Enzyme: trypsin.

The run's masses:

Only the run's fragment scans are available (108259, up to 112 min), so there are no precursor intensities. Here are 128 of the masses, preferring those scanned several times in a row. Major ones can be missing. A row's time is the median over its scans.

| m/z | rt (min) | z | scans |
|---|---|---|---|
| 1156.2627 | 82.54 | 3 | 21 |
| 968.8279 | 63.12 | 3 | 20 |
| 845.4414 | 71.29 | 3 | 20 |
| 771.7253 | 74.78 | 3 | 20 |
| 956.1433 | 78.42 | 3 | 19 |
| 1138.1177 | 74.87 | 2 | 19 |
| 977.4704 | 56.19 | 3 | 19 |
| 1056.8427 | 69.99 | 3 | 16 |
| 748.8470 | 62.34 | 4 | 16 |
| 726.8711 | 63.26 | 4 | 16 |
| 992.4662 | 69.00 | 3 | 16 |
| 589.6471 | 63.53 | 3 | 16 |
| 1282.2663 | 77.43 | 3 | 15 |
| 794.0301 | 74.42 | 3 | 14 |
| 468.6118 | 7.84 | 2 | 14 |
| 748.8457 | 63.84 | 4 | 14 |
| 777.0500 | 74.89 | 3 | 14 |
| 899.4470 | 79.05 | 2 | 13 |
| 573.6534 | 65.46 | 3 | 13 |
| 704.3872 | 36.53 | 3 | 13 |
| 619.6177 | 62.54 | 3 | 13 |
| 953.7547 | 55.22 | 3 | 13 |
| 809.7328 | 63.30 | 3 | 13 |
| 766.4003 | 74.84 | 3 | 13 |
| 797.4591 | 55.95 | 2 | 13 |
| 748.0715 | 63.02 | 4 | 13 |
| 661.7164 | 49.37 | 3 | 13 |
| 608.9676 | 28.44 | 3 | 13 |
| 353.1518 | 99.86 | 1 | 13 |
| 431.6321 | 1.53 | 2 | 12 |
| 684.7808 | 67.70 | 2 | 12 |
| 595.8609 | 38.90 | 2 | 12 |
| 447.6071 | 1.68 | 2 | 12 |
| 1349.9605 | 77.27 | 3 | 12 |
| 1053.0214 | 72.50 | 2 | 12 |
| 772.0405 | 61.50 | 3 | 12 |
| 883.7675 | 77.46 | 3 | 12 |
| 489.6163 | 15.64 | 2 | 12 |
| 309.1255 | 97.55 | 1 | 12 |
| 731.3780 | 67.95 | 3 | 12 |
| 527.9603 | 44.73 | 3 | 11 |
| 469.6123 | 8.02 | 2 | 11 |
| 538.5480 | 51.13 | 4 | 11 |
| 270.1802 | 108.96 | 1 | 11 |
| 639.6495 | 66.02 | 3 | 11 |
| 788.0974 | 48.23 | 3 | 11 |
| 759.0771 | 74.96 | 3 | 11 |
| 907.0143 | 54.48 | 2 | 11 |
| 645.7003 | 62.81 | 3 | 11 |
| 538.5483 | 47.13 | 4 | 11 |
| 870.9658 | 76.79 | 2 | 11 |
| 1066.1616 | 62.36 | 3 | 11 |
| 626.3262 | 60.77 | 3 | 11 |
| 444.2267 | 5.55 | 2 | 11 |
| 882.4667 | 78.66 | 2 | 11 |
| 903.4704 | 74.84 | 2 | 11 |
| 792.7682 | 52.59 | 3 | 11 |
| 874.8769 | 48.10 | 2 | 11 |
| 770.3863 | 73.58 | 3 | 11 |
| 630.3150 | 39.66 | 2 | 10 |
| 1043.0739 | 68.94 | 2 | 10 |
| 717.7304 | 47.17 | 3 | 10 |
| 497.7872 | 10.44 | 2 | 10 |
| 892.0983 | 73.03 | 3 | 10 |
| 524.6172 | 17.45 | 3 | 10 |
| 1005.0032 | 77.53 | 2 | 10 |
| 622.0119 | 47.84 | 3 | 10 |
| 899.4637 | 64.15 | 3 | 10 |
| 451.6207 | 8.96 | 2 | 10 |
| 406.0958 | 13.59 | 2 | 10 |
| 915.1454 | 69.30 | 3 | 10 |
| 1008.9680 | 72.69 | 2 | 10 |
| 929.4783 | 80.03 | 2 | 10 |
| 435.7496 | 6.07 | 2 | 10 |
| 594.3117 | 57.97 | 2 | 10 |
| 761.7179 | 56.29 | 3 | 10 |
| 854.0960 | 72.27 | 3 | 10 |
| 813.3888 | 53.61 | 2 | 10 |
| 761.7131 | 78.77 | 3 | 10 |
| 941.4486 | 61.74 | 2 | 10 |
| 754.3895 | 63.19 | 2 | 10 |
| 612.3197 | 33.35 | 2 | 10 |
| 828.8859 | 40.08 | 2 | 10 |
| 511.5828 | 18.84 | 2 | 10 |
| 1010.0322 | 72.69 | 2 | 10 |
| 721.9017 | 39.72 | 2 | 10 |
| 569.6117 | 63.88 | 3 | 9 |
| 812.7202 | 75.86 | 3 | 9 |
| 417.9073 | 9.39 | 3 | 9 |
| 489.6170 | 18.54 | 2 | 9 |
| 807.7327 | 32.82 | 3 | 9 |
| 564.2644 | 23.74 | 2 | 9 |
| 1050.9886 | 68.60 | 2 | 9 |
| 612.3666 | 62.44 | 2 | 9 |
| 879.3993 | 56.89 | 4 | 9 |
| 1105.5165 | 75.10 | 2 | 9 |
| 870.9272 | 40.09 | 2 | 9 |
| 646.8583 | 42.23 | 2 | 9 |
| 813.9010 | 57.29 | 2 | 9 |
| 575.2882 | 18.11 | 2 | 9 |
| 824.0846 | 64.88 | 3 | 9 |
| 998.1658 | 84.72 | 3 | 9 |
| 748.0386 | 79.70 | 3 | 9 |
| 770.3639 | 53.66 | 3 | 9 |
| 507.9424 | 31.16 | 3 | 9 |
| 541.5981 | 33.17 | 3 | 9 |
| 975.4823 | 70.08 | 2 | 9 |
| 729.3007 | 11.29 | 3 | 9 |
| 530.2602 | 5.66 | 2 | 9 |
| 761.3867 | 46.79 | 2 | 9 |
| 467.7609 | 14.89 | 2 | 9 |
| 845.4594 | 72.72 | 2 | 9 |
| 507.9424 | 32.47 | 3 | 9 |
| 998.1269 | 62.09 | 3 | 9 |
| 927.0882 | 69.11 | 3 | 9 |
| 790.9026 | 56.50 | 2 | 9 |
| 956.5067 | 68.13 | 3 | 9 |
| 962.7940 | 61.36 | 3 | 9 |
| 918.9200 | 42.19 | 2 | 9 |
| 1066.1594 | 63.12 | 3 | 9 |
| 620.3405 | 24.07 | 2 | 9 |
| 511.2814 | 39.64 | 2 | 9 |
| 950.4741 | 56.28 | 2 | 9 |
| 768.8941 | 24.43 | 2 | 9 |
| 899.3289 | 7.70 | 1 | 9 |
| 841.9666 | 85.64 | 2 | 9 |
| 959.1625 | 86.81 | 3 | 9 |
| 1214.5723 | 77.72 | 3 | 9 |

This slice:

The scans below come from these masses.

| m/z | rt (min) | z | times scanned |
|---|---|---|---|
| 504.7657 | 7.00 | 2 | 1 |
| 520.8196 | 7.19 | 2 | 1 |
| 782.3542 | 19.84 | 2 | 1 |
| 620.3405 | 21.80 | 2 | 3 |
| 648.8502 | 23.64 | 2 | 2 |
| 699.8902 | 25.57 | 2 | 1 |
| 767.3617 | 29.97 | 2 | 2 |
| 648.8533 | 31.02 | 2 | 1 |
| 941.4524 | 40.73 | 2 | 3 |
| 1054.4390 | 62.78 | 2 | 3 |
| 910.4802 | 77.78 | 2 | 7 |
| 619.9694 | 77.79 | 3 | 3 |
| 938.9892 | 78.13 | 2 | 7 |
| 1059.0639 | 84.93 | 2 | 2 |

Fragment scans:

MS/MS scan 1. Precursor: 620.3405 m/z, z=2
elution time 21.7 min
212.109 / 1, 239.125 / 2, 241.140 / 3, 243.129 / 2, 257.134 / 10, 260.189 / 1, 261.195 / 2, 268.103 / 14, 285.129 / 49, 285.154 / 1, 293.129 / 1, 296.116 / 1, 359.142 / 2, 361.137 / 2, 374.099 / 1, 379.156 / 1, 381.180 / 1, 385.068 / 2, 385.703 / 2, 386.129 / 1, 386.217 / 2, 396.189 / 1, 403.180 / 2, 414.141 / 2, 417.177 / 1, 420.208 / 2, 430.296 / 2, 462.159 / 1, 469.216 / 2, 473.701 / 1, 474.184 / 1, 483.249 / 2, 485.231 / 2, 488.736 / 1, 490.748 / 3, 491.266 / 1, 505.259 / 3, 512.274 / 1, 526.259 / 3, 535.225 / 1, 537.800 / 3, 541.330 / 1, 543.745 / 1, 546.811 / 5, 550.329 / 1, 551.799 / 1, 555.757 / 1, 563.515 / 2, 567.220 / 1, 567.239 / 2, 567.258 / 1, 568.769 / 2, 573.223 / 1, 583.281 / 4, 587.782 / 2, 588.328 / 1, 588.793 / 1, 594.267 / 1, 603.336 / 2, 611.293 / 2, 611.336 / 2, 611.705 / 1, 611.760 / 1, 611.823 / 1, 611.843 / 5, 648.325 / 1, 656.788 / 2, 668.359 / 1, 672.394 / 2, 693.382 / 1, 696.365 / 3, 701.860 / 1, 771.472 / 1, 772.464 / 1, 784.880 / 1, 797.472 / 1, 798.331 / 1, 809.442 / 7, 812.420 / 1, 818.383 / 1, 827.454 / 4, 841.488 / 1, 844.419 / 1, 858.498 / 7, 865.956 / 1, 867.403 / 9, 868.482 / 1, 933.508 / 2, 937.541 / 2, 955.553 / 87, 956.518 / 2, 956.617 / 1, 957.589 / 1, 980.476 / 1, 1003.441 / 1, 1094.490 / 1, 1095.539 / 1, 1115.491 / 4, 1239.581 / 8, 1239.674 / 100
Call: FHPSVNQGILK, probability 99%
Fragment ions: 1239.674 precursor; 955.553 y9; 285.129 b2; 257.134 a2; 867.403 b8; 858.498 y8; 546.811 y10^2; 583.281 internal-PSVNQG; 526.259 internal-PSVNQ; 537.800 y10-18^2; 490.748 b9^2; 430.296 y4; 469.216 b4; 611.336 precursor-18^2; 937.541 y9-18; 672.394 y6; 771.472 y7; 841.488 y8-17; 541.330 y5-17; 980.476 b9; 611.823 precursor-17^2

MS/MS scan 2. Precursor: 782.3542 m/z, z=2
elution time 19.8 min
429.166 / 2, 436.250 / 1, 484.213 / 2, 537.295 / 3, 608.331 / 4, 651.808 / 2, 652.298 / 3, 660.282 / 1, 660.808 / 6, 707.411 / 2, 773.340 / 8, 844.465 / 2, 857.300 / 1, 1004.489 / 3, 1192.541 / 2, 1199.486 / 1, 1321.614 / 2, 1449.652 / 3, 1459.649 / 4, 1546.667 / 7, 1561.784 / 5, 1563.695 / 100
Call: NEQGMC(cam)HVATAFAK, probability 99%
Fragment ions: 1563.695 precursor; 773.340 precursor-18^2; 660.808 y12^2; 608.331 y6; 652.298 y12-17^2; 1004.489 y9; 1449.652 y13; 537.295 y5; 707.411 y7; 429.166 b4; 1192.541 y11; 651.808 y12-18^2; 844.465 y8; 1199.486 b11; 436.250 y4; 857.300 b7

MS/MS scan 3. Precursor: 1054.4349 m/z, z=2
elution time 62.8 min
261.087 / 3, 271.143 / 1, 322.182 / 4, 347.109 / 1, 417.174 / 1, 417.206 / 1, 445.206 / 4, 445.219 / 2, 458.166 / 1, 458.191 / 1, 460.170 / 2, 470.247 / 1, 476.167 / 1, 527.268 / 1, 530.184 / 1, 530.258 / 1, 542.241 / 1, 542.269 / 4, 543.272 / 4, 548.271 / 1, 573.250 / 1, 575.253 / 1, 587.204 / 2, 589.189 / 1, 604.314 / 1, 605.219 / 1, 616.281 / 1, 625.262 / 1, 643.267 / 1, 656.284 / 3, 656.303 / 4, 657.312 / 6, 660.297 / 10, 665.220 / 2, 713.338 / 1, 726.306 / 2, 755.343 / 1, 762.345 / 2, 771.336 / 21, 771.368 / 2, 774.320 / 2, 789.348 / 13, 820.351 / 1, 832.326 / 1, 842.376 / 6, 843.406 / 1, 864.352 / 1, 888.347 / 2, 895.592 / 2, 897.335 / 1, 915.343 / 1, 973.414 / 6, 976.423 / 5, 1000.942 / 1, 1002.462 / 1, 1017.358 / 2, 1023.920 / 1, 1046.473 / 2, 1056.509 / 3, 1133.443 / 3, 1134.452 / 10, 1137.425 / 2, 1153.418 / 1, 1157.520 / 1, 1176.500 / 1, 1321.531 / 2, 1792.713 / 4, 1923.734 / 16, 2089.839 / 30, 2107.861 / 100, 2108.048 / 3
Call: AIMENTEWC(cam)MADNGYFR, probability 99%
Fragment ions: 2107.861 precursor; 771.336 y6; 1923.734 y15; 789.348 b7; 660.297 b6; 973.414 y8; 842.376 y7; 445.206 b4; 1792.713 y14; 542.269 y4; 656.303 y5; 322.182 y2; 1133.443 y9; 888.347 y14-17^2; 832.326 y13^2; 643.267 b6-17; 417.174 internal-TEW

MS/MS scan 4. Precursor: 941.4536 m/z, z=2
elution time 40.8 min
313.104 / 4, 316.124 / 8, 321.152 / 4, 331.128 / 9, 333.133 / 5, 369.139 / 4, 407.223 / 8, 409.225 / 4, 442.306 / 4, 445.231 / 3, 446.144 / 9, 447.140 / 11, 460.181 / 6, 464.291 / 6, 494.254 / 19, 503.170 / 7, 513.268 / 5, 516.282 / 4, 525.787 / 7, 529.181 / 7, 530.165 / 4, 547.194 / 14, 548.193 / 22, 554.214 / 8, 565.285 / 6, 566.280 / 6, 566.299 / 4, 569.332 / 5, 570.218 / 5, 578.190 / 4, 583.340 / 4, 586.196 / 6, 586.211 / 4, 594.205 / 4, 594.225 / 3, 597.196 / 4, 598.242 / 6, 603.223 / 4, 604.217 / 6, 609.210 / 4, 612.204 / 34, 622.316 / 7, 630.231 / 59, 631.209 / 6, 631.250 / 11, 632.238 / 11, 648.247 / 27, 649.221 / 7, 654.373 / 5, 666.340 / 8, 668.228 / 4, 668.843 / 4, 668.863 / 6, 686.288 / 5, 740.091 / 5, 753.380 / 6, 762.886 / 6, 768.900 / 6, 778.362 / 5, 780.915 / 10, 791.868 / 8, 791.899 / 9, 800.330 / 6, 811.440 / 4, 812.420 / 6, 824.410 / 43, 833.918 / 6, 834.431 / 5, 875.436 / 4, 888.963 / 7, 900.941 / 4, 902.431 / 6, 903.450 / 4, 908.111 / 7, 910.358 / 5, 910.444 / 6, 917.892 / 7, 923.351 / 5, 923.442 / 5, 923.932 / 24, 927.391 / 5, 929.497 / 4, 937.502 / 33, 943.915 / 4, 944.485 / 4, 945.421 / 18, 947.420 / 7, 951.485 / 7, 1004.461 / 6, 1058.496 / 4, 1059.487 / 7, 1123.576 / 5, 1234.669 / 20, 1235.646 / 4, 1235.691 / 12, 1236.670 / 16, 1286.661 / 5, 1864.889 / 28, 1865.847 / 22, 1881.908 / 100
Call: DTNDTTPTVIASTASPYK, probability 99%
Fragment ions: 1881.908 precursor; 630.231 b6-18; 824.410 y8; 937.502 y9; 648.247 b6; 1234.669 y12; 494.254 y4; 945.421 b9; 547.194 b5; 331.128 b3; 446.144 b4; 407.223 y3; 666.340 y6; 529.181 b5-18; 631.209 b6-17; 753.380 y7; 927.391 b9-18; 530.165 b5-17; 875.436 y17-17^2; 1058.496 b10

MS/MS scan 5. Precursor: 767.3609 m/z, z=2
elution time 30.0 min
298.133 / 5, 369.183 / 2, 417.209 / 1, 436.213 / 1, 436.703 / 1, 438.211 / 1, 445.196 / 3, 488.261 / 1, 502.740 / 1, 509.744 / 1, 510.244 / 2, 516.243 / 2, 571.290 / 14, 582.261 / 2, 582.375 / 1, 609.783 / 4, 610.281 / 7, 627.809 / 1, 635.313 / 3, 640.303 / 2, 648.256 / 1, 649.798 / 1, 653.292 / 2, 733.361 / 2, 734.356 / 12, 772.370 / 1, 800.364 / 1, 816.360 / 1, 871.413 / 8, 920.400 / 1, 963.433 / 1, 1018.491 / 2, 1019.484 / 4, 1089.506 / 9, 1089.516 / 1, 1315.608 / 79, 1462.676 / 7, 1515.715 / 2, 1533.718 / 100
Call: AFPEAFHYANNPR, probability 99%
Fragment ions: 1533.718 precursor; 1315.608 y11; 571.290 y5; 734.356 y6; 871.413 y7; 1462.676 y12; 609.783 y10^2; 516.243 b5; 1018.491 y8; 582.261 internal-PEAFH; 369.183 y3-17; 510.244 y8^2 M+1; 800.364 b7; 509.744 y8^2; 963.433 b8; 1089.516 y9; 436.213 y7^2; 772.370 a7; 649.798 y11-17^2

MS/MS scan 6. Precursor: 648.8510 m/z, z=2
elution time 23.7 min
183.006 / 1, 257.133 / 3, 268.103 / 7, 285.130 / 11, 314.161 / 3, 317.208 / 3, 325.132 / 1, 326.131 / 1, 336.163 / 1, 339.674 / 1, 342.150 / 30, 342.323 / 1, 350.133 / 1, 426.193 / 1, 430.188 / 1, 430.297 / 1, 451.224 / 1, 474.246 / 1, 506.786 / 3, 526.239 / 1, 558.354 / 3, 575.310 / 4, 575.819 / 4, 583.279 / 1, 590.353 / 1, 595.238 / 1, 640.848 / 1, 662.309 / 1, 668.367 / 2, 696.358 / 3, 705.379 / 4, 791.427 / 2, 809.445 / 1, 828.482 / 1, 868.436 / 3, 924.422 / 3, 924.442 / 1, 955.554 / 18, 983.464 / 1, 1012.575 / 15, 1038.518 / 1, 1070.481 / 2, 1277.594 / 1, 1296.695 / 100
Call: no peptide assigned

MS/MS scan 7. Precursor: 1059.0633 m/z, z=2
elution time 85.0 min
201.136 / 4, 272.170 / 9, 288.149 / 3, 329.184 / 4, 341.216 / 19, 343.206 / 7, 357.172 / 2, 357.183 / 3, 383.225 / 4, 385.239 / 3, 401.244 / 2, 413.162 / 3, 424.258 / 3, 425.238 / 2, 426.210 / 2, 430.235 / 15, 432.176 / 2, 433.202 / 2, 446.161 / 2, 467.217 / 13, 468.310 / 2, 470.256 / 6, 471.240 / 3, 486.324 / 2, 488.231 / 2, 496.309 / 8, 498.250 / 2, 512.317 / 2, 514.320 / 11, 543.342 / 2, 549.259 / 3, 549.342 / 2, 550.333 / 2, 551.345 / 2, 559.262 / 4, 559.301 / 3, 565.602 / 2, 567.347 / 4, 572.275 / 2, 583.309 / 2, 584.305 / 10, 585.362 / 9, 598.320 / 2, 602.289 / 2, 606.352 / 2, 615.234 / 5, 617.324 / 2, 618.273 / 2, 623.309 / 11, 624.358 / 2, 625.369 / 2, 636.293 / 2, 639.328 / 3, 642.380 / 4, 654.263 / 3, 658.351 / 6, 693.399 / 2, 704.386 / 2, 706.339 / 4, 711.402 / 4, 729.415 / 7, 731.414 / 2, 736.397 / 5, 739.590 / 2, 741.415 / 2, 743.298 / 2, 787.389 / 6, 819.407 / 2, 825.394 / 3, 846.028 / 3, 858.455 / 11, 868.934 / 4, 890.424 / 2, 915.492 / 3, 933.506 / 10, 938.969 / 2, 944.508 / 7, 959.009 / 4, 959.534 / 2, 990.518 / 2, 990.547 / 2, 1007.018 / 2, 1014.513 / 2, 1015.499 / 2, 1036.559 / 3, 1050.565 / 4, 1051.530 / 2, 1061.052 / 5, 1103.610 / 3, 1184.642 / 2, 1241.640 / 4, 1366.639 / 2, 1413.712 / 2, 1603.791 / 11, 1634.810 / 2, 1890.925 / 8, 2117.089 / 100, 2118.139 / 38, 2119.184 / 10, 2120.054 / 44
Call: TVSLLAGSFGGINLEDISAPR, probability 99%
Fragment ions: 341.216 internal-INL; 430.235 y4; 858.455 b9-18; 1603.791 y16; 514.320 b5; 933.506 b10; 584.305 y11-17^2; 585.362 b6; 272.170 y2; 496.309 b5-18; 343.206 y3; 729.415 b8; 658.351 y6; 787.389 y7; 470.256 internal-INLE; 383.225 b4-18; 567.347 b6-18; 959.009 y19^2; 642.380 b7; 1050.565 precursor-17^2; 329.184 internal-LAGS; 1241.640 y12; 711.402 b8-18; 1103.610 b12; 915.492 y18^2; 471.240 internal-LEDI; 401.244 b4; 1184.642 y11; 990.518 b11; 1014.513 y9; 486.324 a5

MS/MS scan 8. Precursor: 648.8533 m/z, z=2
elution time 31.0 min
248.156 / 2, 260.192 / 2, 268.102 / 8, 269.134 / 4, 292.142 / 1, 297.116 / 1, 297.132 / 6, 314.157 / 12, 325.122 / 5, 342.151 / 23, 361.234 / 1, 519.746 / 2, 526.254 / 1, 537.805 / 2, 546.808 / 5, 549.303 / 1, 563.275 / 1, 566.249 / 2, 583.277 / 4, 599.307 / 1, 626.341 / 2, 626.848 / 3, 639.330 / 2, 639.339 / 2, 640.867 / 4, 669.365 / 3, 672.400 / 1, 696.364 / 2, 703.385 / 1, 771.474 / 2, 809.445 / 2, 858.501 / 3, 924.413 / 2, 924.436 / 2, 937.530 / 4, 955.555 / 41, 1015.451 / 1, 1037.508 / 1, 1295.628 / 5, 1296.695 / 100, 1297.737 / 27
Compared with scan 1, the neutral mass is about 57.03 Da heavier. The peaks in common include scan 1's y6, y7, y8, y9 and y10^2. Moved by the same mass: that scan's b2 to 342.151, b8 to 924.436, b9 to 1037.508.
Call: (cam)-FHPSVNQGILK, probability 85%
Fragment ions: 1296.695 precursor; 955.555 y9; 342.151 b2; 314.157 a2; 546.808 y10^2; 937.530 y9-18; 583.277 internal-PSVNQG; 858.501 y8; 537.805 y10-18^2; 260.192 y2; 771.474 y7; 924.436 b8; 672.400 y6; 1037.508 b9

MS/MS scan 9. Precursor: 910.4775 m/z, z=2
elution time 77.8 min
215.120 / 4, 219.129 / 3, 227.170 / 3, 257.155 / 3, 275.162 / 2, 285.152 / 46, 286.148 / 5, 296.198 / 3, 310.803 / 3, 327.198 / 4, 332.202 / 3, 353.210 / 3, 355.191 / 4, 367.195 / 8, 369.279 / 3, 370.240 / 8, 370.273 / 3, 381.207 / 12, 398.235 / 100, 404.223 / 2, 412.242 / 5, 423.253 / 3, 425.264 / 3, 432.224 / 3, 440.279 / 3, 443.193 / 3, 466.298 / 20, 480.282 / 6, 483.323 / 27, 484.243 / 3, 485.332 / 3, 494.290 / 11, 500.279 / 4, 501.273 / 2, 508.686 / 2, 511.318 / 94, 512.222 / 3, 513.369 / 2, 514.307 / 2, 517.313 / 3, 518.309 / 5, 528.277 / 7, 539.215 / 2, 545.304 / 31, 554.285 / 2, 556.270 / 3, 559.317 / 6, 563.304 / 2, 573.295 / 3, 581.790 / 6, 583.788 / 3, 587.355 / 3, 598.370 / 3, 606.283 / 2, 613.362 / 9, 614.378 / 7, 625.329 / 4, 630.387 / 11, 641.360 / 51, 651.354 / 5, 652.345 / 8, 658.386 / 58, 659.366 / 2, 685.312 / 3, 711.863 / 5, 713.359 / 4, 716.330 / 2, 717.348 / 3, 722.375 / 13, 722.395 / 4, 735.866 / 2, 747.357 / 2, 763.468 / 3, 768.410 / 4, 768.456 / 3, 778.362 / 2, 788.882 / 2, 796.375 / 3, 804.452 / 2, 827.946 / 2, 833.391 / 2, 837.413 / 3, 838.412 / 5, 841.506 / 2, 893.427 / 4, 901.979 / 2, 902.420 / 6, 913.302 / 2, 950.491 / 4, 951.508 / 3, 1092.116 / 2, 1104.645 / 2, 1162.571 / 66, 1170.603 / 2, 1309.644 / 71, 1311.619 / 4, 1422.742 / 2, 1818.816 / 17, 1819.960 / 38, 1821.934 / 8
Call: ANVLIFPDLDAGNIGYK, probability 99%
Fragment ions: 398.235 b4; 511.318 b5; 1309.644 y12; 1162.571 y11; 658.386 b6; 641.360 b6-17; 285.152 b3; 1819.960 precursor; 722.375 y7; 381.207 b4-17; 494.290 b5-17; 367.195 y3; 581.790 y11^2; 480.282 y4; 651.354 y6; 711.863 y13^2; 768.410 y14^2; 950.491 y9; 837.413 y8; 901.979 precursor-17^2; 1422.742 y13

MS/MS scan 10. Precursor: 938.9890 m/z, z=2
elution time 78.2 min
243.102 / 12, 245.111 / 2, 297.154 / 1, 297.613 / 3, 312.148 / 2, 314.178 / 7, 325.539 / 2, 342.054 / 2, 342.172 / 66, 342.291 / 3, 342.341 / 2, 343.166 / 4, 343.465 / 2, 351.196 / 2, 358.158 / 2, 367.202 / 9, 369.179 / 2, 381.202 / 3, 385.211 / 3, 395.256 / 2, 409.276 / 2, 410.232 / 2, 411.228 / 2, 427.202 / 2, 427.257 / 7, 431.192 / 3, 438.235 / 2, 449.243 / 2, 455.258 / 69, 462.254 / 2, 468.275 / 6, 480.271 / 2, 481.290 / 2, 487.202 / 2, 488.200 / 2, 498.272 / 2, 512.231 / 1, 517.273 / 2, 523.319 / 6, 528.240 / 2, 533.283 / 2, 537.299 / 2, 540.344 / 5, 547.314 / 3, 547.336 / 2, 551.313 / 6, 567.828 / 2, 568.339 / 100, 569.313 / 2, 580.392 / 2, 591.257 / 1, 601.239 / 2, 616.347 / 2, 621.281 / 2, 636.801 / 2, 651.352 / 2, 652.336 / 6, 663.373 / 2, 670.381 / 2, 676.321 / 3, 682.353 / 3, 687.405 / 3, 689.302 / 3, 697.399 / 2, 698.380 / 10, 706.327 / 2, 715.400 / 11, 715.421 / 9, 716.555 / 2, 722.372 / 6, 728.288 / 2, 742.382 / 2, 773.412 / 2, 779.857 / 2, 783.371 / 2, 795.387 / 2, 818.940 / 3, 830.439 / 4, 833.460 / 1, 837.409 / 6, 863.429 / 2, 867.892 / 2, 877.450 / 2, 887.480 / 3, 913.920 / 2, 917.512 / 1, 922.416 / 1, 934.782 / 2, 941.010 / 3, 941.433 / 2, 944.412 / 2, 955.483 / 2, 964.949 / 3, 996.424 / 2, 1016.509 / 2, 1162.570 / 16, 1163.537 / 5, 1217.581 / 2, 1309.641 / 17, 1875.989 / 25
Relative to scan 9, the neutral mass is about 57.02 Da heavier. The peaks in common include scan 9's y3, y6, y7, y8, y11 and y12. Shifted by that mass: scan 9's b3 to 342.172, b4 to 455.258, b5 to 568.339, b6 to 715.421.
Call: (cam)-ANVLIFPDLDAGNIGYK, probability 75%
Fragment ions: 568.339 b5; 455.258 b4; 342.172 b3; 1309.641 y12; 1162.570 y11; 698.380 b6-17; 715.421 b6; 367.202 y3; 314.178 a3; 551.313 b5-17; 722.372 y7; 837.409 y8; 697.399 b6-18; 438.235 b4-17; 651.352 y6; 512.231 internal-PDLDA

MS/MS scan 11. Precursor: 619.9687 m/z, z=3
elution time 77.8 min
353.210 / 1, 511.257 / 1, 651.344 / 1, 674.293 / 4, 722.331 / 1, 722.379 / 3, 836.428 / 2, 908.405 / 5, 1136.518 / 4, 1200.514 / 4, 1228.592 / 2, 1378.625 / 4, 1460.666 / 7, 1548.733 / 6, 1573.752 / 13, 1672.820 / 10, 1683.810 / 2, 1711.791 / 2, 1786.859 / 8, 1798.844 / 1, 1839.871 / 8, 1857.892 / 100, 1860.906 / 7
Relative to scan 9, this peptide measures about 37.94 Da heavier. The peaks in common include scan 9's y6 and y7. Moved by the same mass: that scan's y11 to 1200.514, y13 to 1460.666.
Call: ANVLIFPDLDAGNIGYK plus a calcium ion in place of two protons (+37.947 Da), site not determined, probability 90%
Fragment ions: 1857.892 precursor; 1573.752 y14; 1672.820 y15; 1786.859 y16; 1460.666 y13; 1548.733 b15; 908.405 b8; 1136.518 b10; 674.293 y12^2; 1200.514 y11; 1378.625 b13; 722.379 y7; 1711.791 b16; 722.331 y13-17^2; 651.344 y6

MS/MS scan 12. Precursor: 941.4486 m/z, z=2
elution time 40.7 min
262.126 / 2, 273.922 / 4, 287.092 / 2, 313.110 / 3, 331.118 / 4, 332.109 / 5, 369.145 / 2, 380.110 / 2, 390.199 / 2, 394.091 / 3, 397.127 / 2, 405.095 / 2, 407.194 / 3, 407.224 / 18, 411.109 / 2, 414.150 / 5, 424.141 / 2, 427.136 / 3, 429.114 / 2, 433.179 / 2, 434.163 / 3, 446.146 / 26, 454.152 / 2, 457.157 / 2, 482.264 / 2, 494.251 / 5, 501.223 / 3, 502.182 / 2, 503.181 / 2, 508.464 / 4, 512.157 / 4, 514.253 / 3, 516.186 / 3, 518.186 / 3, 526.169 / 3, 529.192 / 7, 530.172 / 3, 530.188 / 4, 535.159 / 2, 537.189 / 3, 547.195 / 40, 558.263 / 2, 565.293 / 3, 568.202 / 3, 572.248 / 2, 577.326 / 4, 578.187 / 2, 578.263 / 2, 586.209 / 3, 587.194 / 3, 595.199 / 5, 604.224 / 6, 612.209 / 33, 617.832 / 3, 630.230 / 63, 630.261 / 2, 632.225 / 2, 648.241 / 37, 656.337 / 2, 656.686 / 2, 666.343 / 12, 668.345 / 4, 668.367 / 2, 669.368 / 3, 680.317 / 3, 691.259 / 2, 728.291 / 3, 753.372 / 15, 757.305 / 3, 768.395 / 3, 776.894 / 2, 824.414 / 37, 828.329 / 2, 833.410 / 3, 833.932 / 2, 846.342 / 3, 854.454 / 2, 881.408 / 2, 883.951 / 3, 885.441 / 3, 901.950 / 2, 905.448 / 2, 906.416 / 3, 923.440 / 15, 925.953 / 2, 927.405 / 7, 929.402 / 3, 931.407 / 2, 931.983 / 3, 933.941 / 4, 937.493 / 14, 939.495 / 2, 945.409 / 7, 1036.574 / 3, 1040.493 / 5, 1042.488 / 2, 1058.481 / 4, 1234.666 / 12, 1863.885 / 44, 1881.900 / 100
Same precursor as scan 4 and at about the same time. Recurring here: that scan's b10, y3, y4, y6, y7, y8, y9 and y12.
Call: DTNDTTPTVIASTASPYK, probability 99%
Fragment ions: 1881.900 precursor; 630.230 b6-18; 547.195 b5; 648.241 b6; 824.414 y8; 446.146 b4; 407.224 y3; 753.372 y7; 937.493 y9; 1234.666 y12; 666.343 y6; 529.192 b5-18; 945.409 b9; 927.405 b9-18; 1040.493 b10-18; 494.251 y4; 331.118 b3; 1058.481 b10; 617.832 y12^2; 530.172 b5-17; 313.110 b3-18; 833.410 y16^2; 883.951 y17^2; 1036.574 y10; 846.342 b8; 565.293 y5; 668.367 y13^2; 390.199 y3-17; 429.114 b4-17; 828.329 b8-18

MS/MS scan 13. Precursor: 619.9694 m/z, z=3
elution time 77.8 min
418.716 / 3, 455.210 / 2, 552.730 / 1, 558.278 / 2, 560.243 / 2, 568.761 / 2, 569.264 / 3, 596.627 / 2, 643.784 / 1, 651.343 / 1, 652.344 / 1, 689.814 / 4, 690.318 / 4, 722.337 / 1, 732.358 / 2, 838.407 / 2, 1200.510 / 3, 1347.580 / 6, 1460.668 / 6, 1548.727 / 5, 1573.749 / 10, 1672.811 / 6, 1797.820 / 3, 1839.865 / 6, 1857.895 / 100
Call: ANVLIFPDLDAGNIGYK + a calcium ion in place of two protons (+37.947 Da) (site open), probability 40%
Fragment ions: 1857.895 precursor; 1573.749 y14; 1347.580 y12; 1460.668 y13; 1672.811 y15; 1548.727 b15; 1200.510 y11; 558.278 y15^3; 651.343 y6

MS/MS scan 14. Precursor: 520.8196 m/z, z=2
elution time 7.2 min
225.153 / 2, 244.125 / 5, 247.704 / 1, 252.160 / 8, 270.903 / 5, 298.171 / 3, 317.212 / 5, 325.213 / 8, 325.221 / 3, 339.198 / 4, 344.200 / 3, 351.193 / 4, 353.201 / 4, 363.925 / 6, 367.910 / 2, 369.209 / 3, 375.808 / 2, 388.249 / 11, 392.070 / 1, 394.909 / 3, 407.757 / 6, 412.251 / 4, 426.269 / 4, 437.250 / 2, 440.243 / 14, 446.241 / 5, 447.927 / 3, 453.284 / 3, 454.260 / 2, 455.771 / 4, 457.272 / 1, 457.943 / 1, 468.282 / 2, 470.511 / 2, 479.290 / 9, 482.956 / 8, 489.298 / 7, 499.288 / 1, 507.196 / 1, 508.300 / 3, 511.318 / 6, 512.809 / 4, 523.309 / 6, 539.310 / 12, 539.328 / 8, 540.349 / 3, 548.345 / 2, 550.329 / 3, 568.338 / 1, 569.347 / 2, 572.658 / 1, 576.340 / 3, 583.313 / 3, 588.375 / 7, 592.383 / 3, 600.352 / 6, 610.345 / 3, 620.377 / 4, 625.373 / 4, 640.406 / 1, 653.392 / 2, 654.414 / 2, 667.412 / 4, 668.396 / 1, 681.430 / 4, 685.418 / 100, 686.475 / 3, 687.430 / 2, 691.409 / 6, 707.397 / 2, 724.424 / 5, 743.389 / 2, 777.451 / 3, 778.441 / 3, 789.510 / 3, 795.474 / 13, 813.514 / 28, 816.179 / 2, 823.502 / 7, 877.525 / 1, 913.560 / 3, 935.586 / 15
Call: NIKPVTAAVK, probability 99%
Fragment ions: 685.418 y7; 813.514 y8; 440.243 internal-PVTAA; 795.474 b8; 539.310 internal-PVTAAV; 388.249 y4; 588.375 y6; 489.298 y5; 724.424 b7; 317.212 y3; 244.125 internal-TAA; 667.412 y7-18; 339.198 b3-17; 426.269 internal-KPVT; 777.451 b8-18; 369.209 internal-PVTA; 325.221 internal-KPV; 298.171 internal-PVT; 778.441 b8-17; 453.284 b4; 707.397 b7-17; 653.392 b6; 877.525 b9-17; 668.396 y7-17

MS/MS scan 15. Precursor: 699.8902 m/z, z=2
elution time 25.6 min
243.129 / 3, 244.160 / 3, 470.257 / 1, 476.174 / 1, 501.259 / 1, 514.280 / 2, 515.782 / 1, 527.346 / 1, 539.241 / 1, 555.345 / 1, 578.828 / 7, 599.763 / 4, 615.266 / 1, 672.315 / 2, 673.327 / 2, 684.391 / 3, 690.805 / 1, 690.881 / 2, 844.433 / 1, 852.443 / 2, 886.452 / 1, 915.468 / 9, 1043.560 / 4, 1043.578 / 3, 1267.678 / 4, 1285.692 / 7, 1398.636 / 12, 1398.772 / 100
Call: IELKAEEAGITPK, probability 99%
Fragment ions: 1398.772 precursor; 915.468 y9; 578.828 y11^2; 1285.692 y12; 1267.678 y12-18; 244.160 y2; 684.391 b6; 1043.578 y10; 243.129 b2; 690.881 precursor-18^2; 844.433 y8; 555.345 b5

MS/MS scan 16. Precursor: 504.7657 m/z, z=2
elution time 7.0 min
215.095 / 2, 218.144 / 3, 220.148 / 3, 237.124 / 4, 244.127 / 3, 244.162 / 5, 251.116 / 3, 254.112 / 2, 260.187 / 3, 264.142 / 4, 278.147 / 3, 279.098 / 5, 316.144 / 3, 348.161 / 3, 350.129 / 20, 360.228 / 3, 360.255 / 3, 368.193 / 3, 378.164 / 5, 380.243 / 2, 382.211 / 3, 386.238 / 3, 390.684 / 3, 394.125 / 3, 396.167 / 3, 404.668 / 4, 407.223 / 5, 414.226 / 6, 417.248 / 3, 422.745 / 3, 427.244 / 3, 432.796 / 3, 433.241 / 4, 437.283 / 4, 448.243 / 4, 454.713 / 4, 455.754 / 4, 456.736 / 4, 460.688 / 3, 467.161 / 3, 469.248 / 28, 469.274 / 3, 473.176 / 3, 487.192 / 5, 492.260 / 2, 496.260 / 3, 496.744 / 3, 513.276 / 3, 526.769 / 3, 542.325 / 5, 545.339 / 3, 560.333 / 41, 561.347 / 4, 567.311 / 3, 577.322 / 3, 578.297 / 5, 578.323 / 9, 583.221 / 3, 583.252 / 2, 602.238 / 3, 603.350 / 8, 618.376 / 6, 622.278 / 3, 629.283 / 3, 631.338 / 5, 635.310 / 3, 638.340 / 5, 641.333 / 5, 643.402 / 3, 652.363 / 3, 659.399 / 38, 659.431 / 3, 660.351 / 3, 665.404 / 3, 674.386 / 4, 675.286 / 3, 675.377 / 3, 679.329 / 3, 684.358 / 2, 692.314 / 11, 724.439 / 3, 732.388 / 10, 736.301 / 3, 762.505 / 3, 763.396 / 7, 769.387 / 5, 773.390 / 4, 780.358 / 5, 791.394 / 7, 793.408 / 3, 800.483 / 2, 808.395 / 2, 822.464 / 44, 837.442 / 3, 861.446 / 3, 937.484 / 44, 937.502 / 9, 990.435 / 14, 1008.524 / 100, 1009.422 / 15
Call: ADYVKDVAK, probability 99%
Fragment ions: 1008.524 precursor; 822.464 y7; 560.333 y5; 659.399 y6; 469.248 y8^2; 350.129 b3; 692.314 b6; 937.502 y8; 791.394 b7; 414.226 y4-18; 542.325 y5-18; 378.164 internal-DYV; 496.260 precursor-17^2; 218.144 y2; 675.286 b6-17

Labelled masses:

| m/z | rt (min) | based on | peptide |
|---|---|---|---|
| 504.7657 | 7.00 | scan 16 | ADYVKDVAK |
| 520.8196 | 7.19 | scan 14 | NIKPVTAAVK |
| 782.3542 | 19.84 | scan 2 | NEQGMC(cam)HVATAFAK |
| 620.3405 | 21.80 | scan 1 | FHPSVNQGILK |
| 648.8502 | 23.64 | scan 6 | unknown |
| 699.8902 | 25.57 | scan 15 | IELKAEEAGITPK |
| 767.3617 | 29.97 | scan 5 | AFPEAFHYANNPR |
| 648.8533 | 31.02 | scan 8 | (cam)-FHPSVNQGILK |
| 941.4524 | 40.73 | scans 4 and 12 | DTNDTTPTVIASTASPYK |
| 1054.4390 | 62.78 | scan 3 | AIMENTEWC(cam)MADNGYFR |
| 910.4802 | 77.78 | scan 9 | ANVLIFPDLDAGNIGYK |
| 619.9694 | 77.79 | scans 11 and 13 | ANVLIFPDLDAGNIGYK with a calcium ion in place of two protons (+37.947 Da) (unlocalised) |
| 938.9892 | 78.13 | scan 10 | (cam)-ANVLIFPDLDAGNIGYK (uncertain) |
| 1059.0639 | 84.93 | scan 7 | TVSLLAGSFGGINLEDISAPR |